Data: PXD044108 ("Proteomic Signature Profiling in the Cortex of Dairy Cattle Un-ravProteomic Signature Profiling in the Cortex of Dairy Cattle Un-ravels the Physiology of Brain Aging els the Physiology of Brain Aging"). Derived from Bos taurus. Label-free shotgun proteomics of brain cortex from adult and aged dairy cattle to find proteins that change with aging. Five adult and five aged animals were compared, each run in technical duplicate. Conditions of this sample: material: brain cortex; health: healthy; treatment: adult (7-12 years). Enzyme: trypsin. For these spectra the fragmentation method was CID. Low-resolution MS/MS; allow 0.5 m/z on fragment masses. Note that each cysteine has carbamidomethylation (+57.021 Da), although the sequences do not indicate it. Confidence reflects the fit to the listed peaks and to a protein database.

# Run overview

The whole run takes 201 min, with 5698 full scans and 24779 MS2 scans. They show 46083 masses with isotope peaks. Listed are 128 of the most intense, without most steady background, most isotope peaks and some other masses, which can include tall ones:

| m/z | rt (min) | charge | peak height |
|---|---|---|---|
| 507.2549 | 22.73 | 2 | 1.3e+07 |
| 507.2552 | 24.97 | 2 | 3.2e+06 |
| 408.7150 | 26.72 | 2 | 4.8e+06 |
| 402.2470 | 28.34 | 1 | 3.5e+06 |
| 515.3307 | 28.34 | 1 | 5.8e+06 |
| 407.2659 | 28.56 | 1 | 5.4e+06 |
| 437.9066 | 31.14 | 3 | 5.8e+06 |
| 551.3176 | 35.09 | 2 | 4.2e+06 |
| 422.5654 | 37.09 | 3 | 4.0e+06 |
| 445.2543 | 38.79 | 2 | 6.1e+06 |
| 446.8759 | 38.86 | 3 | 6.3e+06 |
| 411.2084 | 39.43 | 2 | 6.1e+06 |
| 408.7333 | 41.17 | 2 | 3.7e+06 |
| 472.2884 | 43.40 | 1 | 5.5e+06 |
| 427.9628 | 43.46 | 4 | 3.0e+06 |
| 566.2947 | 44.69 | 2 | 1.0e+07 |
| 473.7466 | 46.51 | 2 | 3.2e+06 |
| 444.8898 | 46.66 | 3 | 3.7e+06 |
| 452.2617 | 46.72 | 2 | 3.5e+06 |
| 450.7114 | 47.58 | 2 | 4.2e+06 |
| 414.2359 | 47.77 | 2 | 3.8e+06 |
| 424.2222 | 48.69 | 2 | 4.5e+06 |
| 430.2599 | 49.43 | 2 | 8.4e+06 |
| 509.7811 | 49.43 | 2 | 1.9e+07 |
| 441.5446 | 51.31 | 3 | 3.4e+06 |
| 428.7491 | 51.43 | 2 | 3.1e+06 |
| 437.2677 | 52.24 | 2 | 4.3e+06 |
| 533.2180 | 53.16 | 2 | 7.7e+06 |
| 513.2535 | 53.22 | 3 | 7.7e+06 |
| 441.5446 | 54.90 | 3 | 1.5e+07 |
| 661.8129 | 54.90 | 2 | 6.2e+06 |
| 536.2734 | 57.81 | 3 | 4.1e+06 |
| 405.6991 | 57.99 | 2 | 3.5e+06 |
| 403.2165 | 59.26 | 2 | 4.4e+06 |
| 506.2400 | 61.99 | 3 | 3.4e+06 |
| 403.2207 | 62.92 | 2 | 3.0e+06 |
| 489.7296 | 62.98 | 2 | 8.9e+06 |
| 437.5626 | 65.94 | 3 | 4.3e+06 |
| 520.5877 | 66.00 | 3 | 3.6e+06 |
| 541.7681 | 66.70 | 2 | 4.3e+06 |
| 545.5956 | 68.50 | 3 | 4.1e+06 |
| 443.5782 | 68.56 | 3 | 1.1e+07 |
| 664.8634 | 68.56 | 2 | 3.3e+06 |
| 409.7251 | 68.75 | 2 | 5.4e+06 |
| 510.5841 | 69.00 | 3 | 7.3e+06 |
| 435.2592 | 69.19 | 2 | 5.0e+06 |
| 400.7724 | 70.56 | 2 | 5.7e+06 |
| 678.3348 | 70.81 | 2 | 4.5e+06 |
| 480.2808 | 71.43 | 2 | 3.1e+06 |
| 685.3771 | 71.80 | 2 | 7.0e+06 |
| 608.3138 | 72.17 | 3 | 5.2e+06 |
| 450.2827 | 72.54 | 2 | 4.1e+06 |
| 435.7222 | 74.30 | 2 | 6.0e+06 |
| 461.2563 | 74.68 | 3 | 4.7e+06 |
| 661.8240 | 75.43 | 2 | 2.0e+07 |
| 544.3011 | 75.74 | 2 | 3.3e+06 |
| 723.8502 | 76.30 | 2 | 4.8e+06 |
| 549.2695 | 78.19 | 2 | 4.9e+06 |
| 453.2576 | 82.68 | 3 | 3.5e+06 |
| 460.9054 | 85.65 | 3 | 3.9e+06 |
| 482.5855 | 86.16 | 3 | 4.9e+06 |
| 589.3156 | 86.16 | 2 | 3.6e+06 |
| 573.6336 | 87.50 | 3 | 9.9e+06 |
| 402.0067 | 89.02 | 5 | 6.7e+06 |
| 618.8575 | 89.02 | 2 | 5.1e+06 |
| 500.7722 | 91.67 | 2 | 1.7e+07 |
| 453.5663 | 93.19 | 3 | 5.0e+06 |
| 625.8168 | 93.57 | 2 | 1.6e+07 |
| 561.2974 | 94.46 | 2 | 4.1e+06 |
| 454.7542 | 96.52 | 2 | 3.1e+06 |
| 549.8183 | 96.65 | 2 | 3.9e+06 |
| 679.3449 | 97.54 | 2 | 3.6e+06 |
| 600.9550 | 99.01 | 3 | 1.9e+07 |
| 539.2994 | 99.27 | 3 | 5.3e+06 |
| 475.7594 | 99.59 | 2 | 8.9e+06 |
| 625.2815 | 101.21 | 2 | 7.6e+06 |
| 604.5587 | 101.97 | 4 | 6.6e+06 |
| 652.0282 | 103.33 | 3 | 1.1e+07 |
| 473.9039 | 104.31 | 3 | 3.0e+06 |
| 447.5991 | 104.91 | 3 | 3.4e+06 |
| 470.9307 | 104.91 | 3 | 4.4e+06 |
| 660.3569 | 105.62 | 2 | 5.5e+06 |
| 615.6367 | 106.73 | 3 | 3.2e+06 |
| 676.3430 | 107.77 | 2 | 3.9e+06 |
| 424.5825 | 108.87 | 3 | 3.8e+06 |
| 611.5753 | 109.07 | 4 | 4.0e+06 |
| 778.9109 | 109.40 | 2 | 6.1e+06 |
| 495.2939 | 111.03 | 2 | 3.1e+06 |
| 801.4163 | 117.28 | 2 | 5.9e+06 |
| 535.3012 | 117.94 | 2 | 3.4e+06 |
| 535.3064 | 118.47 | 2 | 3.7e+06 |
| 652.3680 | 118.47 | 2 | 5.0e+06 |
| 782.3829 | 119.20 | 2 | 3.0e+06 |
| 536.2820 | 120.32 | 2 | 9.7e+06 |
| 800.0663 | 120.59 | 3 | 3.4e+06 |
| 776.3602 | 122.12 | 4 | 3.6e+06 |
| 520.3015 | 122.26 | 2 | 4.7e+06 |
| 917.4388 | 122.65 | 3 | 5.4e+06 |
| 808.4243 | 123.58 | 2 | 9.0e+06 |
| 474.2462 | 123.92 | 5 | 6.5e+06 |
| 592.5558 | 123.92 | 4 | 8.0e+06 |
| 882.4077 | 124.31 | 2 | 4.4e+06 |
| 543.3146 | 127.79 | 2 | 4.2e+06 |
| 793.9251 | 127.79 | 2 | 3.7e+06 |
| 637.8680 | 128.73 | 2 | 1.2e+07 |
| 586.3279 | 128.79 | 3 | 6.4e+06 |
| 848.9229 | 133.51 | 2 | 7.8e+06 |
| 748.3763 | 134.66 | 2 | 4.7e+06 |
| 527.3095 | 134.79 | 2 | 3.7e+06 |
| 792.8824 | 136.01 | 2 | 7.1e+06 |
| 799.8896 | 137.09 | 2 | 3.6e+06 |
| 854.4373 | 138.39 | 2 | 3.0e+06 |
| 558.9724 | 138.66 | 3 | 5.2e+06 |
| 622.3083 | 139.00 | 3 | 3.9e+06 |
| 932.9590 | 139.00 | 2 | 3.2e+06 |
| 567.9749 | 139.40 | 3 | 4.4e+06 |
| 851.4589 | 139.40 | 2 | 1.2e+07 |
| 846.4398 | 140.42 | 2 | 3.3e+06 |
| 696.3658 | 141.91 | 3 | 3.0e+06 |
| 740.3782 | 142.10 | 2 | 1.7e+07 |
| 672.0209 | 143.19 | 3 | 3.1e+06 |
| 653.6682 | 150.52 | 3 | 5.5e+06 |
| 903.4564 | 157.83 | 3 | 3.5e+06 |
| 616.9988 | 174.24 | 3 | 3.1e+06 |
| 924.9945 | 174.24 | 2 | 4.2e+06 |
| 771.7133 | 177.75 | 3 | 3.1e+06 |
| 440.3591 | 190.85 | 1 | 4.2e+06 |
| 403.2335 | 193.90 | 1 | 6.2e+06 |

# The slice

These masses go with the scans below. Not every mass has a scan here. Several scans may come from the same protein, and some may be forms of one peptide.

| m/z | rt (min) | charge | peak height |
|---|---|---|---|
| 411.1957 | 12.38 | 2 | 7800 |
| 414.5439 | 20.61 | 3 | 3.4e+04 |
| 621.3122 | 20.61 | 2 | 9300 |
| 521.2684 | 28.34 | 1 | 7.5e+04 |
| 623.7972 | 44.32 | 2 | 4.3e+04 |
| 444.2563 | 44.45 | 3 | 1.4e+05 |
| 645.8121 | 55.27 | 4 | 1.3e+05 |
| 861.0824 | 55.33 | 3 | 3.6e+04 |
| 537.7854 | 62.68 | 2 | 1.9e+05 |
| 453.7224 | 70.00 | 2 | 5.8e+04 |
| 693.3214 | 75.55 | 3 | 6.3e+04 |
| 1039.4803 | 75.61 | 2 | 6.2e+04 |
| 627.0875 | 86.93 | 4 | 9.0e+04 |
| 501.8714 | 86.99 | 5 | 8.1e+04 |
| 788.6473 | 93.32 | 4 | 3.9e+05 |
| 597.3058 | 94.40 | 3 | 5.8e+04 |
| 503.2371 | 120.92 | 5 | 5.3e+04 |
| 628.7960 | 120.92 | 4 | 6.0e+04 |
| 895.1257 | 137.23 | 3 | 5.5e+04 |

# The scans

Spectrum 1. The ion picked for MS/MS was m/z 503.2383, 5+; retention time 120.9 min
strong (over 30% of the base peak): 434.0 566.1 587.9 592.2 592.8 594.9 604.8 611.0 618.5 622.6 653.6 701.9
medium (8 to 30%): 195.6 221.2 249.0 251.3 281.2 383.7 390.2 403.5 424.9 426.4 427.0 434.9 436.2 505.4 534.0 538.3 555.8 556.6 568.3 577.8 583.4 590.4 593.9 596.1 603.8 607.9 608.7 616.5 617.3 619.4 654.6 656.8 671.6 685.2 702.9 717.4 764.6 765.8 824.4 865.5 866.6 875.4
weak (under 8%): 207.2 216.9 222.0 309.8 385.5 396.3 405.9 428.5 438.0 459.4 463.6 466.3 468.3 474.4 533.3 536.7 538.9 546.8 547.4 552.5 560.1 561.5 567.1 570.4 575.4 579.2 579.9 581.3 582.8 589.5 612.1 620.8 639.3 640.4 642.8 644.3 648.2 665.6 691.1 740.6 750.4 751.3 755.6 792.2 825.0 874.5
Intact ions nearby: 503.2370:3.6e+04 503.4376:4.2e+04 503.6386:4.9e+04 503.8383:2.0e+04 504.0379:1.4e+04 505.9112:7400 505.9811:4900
Match: FSEHFSIHCCPPFTFLN(deam)SKR
Est. probability: 0.98
Protein: Myelin-associated oligodendrocyte basic protein (MOBP, Q3ZC17)
Assigned peaks: 207.2 = a2 | 251.3 = b4^2 | 390.2 = y3 | 424.9 = b7^2 | 434.0 = y7^2 | 505.4 = y4 | 555.8 = y13^3 or y9^2 | 618.5 = y5 | 619.4 = y5+i | 622.6 = y15^3 | 648.2 = b5 | 653.6 = b10^2 | 701.9 = b11^2 | 764.6 = y12^2 | 865.5 = b14-H2O^2 | 866.6 = y7

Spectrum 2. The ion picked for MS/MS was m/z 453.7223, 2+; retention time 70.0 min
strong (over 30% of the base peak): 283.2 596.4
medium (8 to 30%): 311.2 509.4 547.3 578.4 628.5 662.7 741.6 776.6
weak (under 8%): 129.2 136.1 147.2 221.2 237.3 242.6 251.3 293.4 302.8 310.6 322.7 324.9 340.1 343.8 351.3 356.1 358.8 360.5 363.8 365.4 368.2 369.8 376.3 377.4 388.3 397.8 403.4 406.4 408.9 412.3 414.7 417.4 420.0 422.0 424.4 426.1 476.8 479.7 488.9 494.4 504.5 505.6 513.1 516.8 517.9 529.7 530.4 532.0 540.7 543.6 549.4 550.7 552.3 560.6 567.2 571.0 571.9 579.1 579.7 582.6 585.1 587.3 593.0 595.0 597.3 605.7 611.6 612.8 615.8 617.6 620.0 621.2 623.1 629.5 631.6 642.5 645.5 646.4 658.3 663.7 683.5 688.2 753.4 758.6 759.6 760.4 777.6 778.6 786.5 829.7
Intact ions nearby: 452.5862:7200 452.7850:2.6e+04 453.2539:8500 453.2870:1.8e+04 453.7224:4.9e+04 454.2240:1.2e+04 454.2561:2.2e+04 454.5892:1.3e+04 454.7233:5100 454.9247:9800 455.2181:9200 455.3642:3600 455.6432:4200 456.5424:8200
Match: FYTGAGYK
Est. probability: 0.80
Other possibilities: FYSGTGFK, probability 0.10
Another sequence also explains some of the peaks.
Protein: V-type proton ATPase subunit a (ATP6V0A4, E1BGJ7), if the peptide is right
Assigned peaks for the first candidate: 129.2 = y1-H2O | 136.1 = imm(Y) | 147.2 = y1 | 283.2 = a2 | 311.2 = b2 | 412.3 = b3 | 578.4 = y6-H2O | 596.4 = y6 | 741.6 = y7-H2O

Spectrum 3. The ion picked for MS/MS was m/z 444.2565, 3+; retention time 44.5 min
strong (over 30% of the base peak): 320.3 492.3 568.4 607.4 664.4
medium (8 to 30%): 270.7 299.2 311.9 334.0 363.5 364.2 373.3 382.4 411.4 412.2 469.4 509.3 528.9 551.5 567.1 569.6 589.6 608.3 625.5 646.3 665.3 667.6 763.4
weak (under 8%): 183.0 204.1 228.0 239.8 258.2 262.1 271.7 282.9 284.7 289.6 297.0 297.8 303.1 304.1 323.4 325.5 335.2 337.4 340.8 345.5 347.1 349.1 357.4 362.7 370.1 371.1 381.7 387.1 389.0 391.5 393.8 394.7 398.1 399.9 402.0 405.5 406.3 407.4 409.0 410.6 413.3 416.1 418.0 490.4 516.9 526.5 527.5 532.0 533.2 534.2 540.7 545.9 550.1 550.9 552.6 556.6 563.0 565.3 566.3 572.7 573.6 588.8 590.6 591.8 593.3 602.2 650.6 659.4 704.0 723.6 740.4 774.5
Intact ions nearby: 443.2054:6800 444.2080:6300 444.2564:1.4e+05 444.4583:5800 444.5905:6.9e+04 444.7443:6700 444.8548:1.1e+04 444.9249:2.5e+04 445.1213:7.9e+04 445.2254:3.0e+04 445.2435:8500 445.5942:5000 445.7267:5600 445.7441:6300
Match: KKLVVVGDGACGK
Est. probability: 0.99
Protein: Rho-related GTP-binding protein RhoB (RHOB, Q3ZBW5)
Assigned peaks: 204.1 = y2 | 364.2 = y3 | 373.3 = y8-H2O^2 | 382.4 = y8^2 | 411.4 = b8-H2O^2 | 469.4 = b4 | 492.3 = y5 | 528.9 = y11-H2O^2 | 551.5 = b5-NH3 | 552.6 = b5-NH3+i | 568.4 = b5 | 607.4 = y6 | 608.3 = y6+i | 646.3 = y7-H2O | 664.4 = y7 | 665.3 = y7+i | 667.6 = b6 | 763.4 = y8

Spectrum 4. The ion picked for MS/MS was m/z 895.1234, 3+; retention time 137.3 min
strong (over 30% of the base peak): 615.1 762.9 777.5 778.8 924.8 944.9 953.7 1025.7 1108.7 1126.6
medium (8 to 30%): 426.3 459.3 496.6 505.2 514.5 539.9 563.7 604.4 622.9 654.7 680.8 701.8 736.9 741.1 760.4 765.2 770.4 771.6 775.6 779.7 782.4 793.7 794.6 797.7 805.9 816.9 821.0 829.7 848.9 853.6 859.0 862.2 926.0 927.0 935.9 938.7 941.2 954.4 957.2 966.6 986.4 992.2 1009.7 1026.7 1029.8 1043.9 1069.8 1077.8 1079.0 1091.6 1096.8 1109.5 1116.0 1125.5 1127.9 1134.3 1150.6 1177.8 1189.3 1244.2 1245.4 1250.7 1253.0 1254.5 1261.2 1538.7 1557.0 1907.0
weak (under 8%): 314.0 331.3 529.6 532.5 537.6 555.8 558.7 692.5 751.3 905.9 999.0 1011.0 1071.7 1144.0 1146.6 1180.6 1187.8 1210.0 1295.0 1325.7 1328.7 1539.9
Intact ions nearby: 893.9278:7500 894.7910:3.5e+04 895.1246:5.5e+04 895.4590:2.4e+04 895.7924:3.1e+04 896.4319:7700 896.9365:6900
Match: ETVSQ(deam)RPGATVPTDFATFPSSAFLR
Est. probability: 0.55
Other possibilities: ETVSQRPGATVPTDFATFPSSAFLR at M+1, probability 0.20; ETVSQR(cit)PGATVPTDFATFPSSAFLR, probability 0.10
Protein: Dynactin subunit 1 (DCTN1, A5PKJ3)
Assigned peaks for the first candidate: 529.6 = b5-NH3 | 654.7 = b13-H2O^2 | 777.5 = y7 | 778.8 = y14^2 | 794.6 = b15^2 | 905.9 = y17-H2O^2 | 924.8 = y8 | 954.4 = b18^2 | 1025.7 = y9 | 1026.7 = y9+i | 1069.8 = y20^2 | 1096.8 = y10 | 1125.5 = b22^2 or y21-H2O^2 | 1134.3 = y21^2 | 1177.8 = y22^2 | 1325.7 = b13 | 1557.0 = y14 | 1907.0 = b18

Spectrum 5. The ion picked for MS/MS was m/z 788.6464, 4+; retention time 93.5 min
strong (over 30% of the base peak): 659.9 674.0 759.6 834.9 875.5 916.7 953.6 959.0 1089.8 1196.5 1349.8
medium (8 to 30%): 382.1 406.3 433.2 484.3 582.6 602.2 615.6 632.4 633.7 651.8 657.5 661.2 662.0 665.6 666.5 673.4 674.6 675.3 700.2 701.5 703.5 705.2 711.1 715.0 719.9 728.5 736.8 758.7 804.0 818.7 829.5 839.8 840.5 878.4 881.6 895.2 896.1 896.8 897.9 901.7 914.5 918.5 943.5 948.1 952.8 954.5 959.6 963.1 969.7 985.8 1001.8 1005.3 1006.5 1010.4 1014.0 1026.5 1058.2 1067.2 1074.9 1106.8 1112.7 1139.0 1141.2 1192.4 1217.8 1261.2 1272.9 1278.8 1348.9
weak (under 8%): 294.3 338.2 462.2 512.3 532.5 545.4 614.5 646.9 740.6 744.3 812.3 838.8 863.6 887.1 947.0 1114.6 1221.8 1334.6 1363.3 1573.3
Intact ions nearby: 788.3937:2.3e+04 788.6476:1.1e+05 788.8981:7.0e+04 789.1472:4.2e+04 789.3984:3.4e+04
Match: IYQNIQDGSLDLNAAESGVQHKPSAPQ(deam)GGR
Est. probability: 0.55
Other possibilities: IYQNIQDGSLDLN(deam)AAESGVQHKPSAPQGGR, probability 0.20; IYQNIQDGSLDLNAAESGVQ(deam)HKPSAPQGGR, probability 0.10
Positional isomers that this scan does not fully resolve.
Protein: Ras-related protein Rab-14 (RAB14, Q3ZBG1)
Assigned peaks for the first candidate: 614.5 = b5-H2O | 632.4 = b5 | 673.4 = y7 | 674.0 = y20^3 | 759.6 = y15-H2O^2 or y23^3 | 804.0 = y16^2 | 839.8 = y17^2 | 875.5 = b7 | 896.8 = y18^2 | 914.5 = b8-H2O | 916.7 = y27^3 or b17^2 | 952.8 = y19^2 | 1010.4 = y20^2 | 1067.2 = y21^2 | 1114.6 = b10-H2O | 1139.0 = y23^2 | 1196.5 = y24^2

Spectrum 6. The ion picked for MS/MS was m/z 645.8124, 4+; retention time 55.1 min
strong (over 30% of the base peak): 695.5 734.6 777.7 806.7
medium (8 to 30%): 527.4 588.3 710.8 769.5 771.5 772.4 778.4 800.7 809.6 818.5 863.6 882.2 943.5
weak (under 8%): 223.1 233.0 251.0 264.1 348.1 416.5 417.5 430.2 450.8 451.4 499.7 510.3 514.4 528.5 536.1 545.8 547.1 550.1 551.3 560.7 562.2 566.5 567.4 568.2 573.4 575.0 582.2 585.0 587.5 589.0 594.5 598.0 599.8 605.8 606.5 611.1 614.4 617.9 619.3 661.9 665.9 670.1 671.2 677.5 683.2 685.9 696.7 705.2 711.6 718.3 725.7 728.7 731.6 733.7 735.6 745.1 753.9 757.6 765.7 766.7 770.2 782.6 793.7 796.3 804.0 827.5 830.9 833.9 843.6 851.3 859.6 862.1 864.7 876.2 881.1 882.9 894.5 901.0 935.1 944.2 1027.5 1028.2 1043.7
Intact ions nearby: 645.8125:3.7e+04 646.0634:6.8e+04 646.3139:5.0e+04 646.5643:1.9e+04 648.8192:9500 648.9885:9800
Match: YSEATEHPGAPPSHQQPAPAPPSAR
Est. probability: 0.99
Protein: Microtubule associated protein 6 (MAP6, E1B919)
Assigned peaks: 527.4 = y5 | 528.5 = y5+i | 588.3 = y18^3 | 695.5 = y7 | 696.7 = y7+i | 710.8 = y21^3 | 734.6 = y22^3 | 769.5 = y15^2 | 771.5 = y23-H2O^3 | 777.7 = y23^3 | 806.7 = y24^3 | 818.5 = b7 | 859.6 = b16^2 | 863.6 = y9 | 864.7 = y9+i | 882.2 = y18^2 | 943.5 = b18^2 | 1027.5 = b20^2

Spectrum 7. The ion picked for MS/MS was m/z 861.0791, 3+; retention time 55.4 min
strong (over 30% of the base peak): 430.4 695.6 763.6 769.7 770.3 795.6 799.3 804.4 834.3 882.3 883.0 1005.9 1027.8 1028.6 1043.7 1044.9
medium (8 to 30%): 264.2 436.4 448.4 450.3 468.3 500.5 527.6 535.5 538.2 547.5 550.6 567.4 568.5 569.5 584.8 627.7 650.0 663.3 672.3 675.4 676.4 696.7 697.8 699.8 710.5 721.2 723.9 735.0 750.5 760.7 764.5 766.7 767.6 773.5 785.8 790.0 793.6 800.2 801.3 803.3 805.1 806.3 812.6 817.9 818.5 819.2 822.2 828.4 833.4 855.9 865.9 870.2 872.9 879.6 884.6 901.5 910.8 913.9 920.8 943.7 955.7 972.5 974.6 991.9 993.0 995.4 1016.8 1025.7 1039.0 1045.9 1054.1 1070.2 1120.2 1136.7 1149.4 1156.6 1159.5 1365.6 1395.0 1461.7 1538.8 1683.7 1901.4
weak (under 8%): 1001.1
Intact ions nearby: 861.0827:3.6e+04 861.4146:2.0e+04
Match: YSEATEHPGAPPSHQQPAPAPPSAR at M+1
Est. probability: 0.40
Other possibilities: YSEATEHPGAPPSHQ(deam)QPAPAPPSAR, probability 0.30; YSEATEHPGAPPSHQQ(deam)PAPAPPSAR, probability 0.15
Protein: Microtubule associated protein 6 (MAP6, E1B919)
Assigned peaks for the first candidate: 430.4 = y4 | 527.6 = y5 | 695.6 = y7 | 696.7 = y7+i | 721.2 = y14^2 | 766.7 = y8 | 769.7 = y15^2 | 795.6 = b15^2 | 818.5 = b7 | 833.4 = y17^2 | 882.3 = y18^2 | 943.7 = b18^2 | 972.5 = b9 | 974.6 = y10-NH3 | 1027.8 = b20^2 | 1043.7 = b10 | 1461.7 = b14

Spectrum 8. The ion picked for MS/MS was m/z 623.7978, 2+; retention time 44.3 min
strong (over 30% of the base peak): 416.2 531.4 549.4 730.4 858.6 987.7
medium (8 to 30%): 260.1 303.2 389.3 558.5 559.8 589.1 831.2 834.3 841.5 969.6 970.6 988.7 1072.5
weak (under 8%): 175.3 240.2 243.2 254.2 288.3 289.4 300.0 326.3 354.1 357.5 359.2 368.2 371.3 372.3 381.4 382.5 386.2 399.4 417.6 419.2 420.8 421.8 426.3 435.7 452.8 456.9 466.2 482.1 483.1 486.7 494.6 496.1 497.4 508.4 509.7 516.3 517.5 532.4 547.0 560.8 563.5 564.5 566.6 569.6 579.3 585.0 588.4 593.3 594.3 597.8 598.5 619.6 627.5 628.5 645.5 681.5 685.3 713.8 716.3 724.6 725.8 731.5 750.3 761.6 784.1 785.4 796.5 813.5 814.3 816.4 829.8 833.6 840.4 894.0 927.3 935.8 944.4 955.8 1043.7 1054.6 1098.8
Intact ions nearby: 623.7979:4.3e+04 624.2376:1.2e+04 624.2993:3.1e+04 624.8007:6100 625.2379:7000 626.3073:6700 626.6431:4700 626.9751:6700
Match: MQEQQADLQR
Est. probability: 0.99
Protein: Dynactin subunit 1 (DCTN1, A5PKJ3)
Assigned peaks: 243.2 = b2-NH3 | 260.1 = b2 | 303.2 = y2 | 372.3 = b3-NH3 | 389.3 = b3 | 416.2 = y3 | 531.4 = y4 | 532.4 = y4+i | 549.4 = y9-H2O^2 | 558.5 = y9^2 | 716.3 = b6 | 730.4 = y6 | 731.5 = y6+i | 813.5 = b7-H2O | 831.2 = b7 | 841.5 = y7-NH3 | 858.6 = y7 | 944.4 = b8 | 969.6 = y8-H2O | 970.6 = y8-NH3 | 987.7 = y8 | 988.7 = y8+i | 1054.6 = b9-H2O | 1072.5 = b9

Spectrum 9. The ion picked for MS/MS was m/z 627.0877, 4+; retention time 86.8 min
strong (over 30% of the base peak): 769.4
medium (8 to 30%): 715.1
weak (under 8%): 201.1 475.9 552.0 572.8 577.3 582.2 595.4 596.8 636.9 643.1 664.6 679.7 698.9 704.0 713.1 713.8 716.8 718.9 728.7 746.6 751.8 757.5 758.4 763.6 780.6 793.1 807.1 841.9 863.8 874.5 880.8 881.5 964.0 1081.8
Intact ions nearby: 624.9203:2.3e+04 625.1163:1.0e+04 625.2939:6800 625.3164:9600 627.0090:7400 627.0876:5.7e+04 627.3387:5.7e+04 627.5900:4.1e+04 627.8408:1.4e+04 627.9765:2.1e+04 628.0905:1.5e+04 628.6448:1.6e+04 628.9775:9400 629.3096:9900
Match: SLYSEPFKEPPKVEKPSLQSSK
Est. probability: 0.99
Protein: Microtubule associated protein 6 (MAP6, E1B919)
Assigned peaks: 475.9 = y13^3 | 552.0 = y10^2 | 704.0 = y13-H2O^2 | 713.1 = y13^2 | 715.1 = y19^3 | 746.6 = y7 | 769.4 = y20^3 | 841.9 = y15^2

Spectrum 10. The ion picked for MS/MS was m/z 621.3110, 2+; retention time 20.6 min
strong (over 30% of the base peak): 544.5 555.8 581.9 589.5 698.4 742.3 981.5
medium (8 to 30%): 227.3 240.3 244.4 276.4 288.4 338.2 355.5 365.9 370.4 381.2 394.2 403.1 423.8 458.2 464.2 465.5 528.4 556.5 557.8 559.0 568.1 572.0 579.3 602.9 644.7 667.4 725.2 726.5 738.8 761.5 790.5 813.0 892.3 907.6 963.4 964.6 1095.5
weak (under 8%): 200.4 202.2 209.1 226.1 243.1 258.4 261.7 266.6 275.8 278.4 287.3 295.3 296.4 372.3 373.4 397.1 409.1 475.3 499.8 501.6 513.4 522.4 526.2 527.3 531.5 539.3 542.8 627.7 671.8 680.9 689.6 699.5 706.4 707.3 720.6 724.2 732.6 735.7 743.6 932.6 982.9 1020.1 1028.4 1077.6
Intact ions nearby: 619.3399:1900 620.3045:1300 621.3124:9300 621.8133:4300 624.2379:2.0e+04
Match: GEANKPTPADNK
Est. probability: 0.98
Protein: Microtubule associated protein 6 (MAP6, E1B919)
Assigned peaks: 240.3 = b3-H2O | 527.3 = y5-NH3 | 528.4 = y10^2 | 544.5 = y5 | 579.3 = b6-H2O | 698.4 = b7 | 699.5 = b7+i | 742.3 = y7 | 963.4 = b10-H2O | 964.6 = b10-NH3 | 981.5 = b10 | 1077.6 = b11-H2O | 1095.5 = b11

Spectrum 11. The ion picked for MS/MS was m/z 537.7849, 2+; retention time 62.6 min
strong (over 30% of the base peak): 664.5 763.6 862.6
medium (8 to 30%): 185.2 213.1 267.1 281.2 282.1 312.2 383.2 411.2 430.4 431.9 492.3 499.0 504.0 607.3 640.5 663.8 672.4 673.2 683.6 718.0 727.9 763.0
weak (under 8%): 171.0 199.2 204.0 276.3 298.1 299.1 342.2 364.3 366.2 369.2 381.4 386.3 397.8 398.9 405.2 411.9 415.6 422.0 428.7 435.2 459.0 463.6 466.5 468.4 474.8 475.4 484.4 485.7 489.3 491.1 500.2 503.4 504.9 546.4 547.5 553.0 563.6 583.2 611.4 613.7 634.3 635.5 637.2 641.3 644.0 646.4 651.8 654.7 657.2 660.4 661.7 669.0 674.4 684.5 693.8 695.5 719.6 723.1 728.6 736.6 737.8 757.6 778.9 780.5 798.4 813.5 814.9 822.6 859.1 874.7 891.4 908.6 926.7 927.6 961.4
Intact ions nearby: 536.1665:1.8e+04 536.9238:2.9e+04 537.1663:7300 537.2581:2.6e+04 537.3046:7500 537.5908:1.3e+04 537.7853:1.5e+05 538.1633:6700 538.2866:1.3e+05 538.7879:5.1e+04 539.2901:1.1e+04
Against scan 3, this peptide measures about 256.19 Da lighter. Recurring here: scan 3's y3, y5, y6, y7 and y8. Moved by the same mass: that scan's b4 to 213.1 (b2 here), b5 to 312.2 (b3 here), b6 to 411.2 (b4 here).
Match: LVVVGDGACGK
Est. probability: 0.99
Protein: Rho-related GTP-binding protein RhoB (RHOB, Q3ZBW5)
Assigned peaks: 185.2 = a2 | 213.1 = b2 | 312.2 = b3 | 364.3 = y3 | 411.2 = b4 | 431.9 = y9^2 | 435.2 = y4 | 468.4 = b5 | 492.3 = y5 | 607.3 = y6 | 640.5 = b7 | 641.3 = b7+i | 646.4 = y7-H2O | 664.5 = y7 | 763.6 = y8 | 862.6 = y9

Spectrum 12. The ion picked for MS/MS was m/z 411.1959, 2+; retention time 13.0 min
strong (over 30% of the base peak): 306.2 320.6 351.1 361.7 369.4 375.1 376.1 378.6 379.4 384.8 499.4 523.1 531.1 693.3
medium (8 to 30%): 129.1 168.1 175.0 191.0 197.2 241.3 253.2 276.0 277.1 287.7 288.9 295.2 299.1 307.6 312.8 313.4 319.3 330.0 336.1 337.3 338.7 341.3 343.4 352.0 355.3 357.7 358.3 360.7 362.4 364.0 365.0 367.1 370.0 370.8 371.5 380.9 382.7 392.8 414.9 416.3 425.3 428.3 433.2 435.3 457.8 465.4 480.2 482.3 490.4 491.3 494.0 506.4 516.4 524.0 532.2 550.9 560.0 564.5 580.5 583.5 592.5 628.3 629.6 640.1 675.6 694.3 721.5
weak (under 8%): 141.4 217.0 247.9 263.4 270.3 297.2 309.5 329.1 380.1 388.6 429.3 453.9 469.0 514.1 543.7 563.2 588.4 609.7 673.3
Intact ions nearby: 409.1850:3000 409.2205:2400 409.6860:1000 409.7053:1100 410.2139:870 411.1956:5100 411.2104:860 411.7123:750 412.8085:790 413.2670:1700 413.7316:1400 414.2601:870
Match: QLGCTDK
Est. probability: 0.90
Protein: Scavenger receptor cysteine-rich type 1 protein M130 (CD163, P85521)
Assigned peaks: 129.1 = y1-H2O | 299.1 = b3 | 523.1 = y4 | 524.0 = y4+i | 580.5 = y5 | 693.3 = y6 | 694.3 = y6+i

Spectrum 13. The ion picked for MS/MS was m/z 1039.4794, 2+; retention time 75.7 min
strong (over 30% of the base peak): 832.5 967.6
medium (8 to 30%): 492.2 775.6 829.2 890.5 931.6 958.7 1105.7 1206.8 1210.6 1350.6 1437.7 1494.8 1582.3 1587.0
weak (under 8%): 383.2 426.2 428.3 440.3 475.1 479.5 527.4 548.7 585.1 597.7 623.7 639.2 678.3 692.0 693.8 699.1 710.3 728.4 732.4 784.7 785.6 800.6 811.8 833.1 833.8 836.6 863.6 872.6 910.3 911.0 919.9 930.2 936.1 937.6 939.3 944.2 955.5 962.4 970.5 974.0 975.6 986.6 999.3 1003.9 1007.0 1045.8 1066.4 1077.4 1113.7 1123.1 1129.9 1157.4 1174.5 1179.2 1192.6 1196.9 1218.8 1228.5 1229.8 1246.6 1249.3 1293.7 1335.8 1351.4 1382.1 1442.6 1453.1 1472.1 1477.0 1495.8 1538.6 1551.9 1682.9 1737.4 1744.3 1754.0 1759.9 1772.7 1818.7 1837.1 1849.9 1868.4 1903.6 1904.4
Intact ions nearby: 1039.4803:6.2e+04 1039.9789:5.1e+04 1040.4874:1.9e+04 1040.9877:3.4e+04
Match: SGPGPTSGSGSTSSVGPADSVMR
Est. probability: 0.99
Protein: Microtubule associated protein 6 (MAP6, E1B919)
Assigned peaks: 479.5 = b6-H2O | 492.2 = y4 | 678.3 = y6 | 728.4 = b9 | 775.6 = y7 | 832.5 = y8 | 872.6 = b11 | 890.5 = y19^2 | 931.6 = y9 | 958.7 = y21-H2O^2 | 967.6 = y21^2 | 1105.7 = y11 | 1206.8 = y12 | 1246.6 = b15 | 1293.7 = y13 | 1350.6 = y14 | 1437.7 = y15 | 1494.8 = y16 | 1495.8 = y16+i | 1587.0 = b19 | 1837.1 = y20

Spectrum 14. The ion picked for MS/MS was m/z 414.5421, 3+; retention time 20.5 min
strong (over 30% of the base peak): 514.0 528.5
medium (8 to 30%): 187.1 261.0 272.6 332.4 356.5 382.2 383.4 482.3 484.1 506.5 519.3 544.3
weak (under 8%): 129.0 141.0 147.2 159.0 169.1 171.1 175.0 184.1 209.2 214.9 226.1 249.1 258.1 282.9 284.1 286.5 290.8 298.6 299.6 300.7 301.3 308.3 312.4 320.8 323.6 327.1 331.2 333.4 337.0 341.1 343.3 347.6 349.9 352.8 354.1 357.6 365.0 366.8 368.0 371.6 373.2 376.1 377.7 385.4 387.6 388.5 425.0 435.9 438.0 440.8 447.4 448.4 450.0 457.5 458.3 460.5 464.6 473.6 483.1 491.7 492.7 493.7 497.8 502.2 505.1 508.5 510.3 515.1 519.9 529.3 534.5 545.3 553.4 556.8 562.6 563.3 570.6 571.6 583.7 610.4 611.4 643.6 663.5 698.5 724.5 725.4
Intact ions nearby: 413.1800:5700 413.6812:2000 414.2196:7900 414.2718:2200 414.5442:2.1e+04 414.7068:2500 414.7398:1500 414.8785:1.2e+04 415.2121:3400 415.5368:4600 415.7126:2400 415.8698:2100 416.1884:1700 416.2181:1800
Match: GEANKPTPADNK
Est. probability: 0.99
Protein: Microtubule associated protein 6 (MAP6, E1B919)
Assigned peaks: 187.1 = b2 | 261.0 = y2 | 272.6 = y5^2 | 482.3 = b5-H2O or b10-H2O^2 | 519.3 = y10-H2O^2 | 528.5 = y10^2 | 544.3 = y5 | 545.3 = y5+i

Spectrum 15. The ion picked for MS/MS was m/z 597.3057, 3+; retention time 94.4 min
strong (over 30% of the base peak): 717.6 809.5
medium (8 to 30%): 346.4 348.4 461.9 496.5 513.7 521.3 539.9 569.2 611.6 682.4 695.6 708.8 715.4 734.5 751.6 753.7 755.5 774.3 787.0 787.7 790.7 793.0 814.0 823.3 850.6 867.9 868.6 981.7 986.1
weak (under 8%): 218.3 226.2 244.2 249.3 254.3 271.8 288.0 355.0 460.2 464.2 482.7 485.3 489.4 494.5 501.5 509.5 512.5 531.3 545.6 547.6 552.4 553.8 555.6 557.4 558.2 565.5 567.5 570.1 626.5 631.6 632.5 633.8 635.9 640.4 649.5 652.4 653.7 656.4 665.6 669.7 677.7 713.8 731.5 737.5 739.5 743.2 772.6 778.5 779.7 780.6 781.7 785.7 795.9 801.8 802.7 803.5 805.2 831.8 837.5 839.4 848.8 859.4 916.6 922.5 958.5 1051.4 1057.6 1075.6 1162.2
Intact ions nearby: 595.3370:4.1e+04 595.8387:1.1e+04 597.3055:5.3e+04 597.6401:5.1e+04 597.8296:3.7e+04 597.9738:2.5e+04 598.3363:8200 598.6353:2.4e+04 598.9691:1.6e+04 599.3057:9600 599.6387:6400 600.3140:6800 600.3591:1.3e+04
Match: (ac)-ADKPDLGEINSFDKAK
Est. probability: 0.99
Protein: Thymosin beta-10 (TMSB10, P21752)
Assigned peaks: 218.3 = y2 | 346.4 = y3 | 348.4 = y6^2 | 461.9 = y8^2 | 569.2 = b5 | 570.1 = b5+i | 611.6 = y11^2 | 682.4 = b6 | 695.6 = y6 | 717.6 = y13^2 | 739.5 = b7 | 787.0 = b14^2 | 809.5 = y7 | 850.6 = b8-H2O | 868.6 = b8 | 922.5 = y8 | 981.7 = b9

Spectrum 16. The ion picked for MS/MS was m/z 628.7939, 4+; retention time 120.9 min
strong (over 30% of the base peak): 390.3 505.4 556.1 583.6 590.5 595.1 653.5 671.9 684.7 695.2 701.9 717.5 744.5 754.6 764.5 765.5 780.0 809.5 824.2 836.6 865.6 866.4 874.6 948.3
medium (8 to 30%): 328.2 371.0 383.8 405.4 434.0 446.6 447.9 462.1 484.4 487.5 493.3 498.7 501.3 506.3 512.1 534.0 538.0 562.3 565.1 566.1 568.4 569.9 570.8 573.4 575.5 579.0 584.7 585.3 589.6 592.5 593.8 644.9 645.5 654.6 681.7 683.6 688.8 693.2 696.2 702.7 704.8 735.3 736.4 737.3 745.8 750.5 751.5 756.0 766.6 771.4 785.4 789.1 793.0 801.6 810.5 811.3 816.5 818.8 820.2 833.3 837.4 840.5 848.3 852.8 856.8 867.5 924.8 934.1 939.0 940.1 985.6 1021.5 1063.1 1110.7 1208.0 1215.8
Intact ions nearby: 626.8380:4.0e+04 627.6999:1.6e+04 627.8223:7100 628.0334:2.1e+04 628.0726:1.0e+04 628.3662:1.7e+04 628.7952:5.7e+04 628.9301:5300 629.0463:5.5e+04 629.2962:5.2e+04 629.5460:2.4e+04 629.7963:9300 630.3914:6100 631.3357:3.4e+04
Same neutral mass as scan 1, at another charge and at about the same time. Shared peaks include that scan's b10^2, b11^2, y3, y4 and y12^2.
Match: FSEHFSIHCCPPFTFLN(deam)SKR
Est. probability: 0.98
Protein: Myelin-associated oligodendrocyte basic protein (MOBP, Q3ZC17)
Assigned peaks: 390.3 = y3 | 493.3 = b8^2 | 501.3 = b4 | 505.4 = y4 | 506.3 = y4+i | 573.4 = b9^2 | 583.6 = b14^3 | 653.5 = b10^2 | 684.7 = y11^2 | 701.9 = b11^2 | 735.3 = b6 | 750.5 = b12^2 | 764.5 = y12^2 | 765.5 = y6 | 766.6 = y6+i | 824.2 = b13^2 | 848.3 = b7 | 874.6 = b14^2 | 948.3 = b15^2 | 985.6 = b8 | 1110.7 = y9

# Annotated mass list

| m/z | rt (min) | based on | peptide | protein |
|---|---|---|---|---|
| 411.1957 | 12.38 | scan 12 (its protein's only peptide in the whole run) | QLGCTDK | CD163 (rests on one peptide) |
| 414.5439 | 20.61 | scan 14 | GEANKPTPADNK | MAP6 |
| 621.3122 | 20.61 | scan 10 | GEANKPTPADNK | MAP6 |
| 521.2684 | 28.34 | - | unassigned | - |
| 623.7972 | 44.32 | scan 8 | MQEQQADLQR | DCTN1 |
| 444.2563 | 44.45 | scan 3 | KKLVVVGDGACGK | RHOB |
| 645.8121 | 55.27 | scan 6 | YSEATEHPGAPPSHQQPAPAPPSAR | MAP6 |
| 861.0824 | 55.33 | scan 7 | YSEATEHPGAPPSHQQPAPAPPSAR at M+1 (modification uncertain) | MAP6 |
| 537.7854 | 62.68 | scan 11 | LVVVGDGACGK | RHOB |
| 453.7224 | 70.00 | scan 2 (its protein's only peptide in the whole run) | FYTGAGYK (uncertain) | ATP6V0A4, if the peptide is right (rests on one peptide) |
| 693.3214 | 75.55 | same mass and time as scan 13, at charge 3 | SGPGPTSGSGSTSSVGPADSVMR | MAP6 |
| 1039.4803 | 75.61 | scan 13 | SGPGPTSGSGSTSSVGPADSVMR | MAP6 |
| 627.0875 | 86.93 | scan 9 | SLYSEPFKEPPKVEKPSLQSSK | MAP6 |
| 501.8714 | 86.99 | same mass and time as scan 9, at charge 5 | SLYSEPFKEPPKVEKPSLQSSK | MAP6 |
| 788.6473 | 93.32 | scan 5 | IYQNIQDGSLDLNAAESGVQHKPSAPQ(deam)GGR (site uncertain) | RAB14 |
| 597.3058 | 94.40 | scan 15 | (ac)-ADKPDLGEINSFDKAK | TMSB10 |
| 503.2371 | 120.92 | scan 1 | FSEHFSIHCCPPFTFLN(deam)SKR | MOBP |
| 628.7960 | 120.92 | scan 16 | FSEHFSIHCCPPFTFLN(deam)SKR | MOBP |
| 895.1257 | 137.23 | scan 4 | ETVSQ(deam)RPGATVPTDFATFPSSAFLR (modification uncertain) | DCTN1 |

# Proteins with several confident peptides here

- Scans 3 and 11: 2 peptides of Rho-related GTP-binding protein RhoB (RHOB, Q3ZBW5). These scans cover residues 6-18 of its 196 residues.
- Scans 4 and 8: 2 peptides of Dynactin subunit 1 (DCTN1, A5PKJ3). These scans cover residues 228-237 and 1170-1194 of its 1239 residues.
- Scans 6, 7, 9, 10, 13 and 14: 4 peptides of Microtubule associated protein 6 (MAP6, E1B919). These scans cover residues 33-57, 96-118, 502-513 and 522-543 of its 912 residues.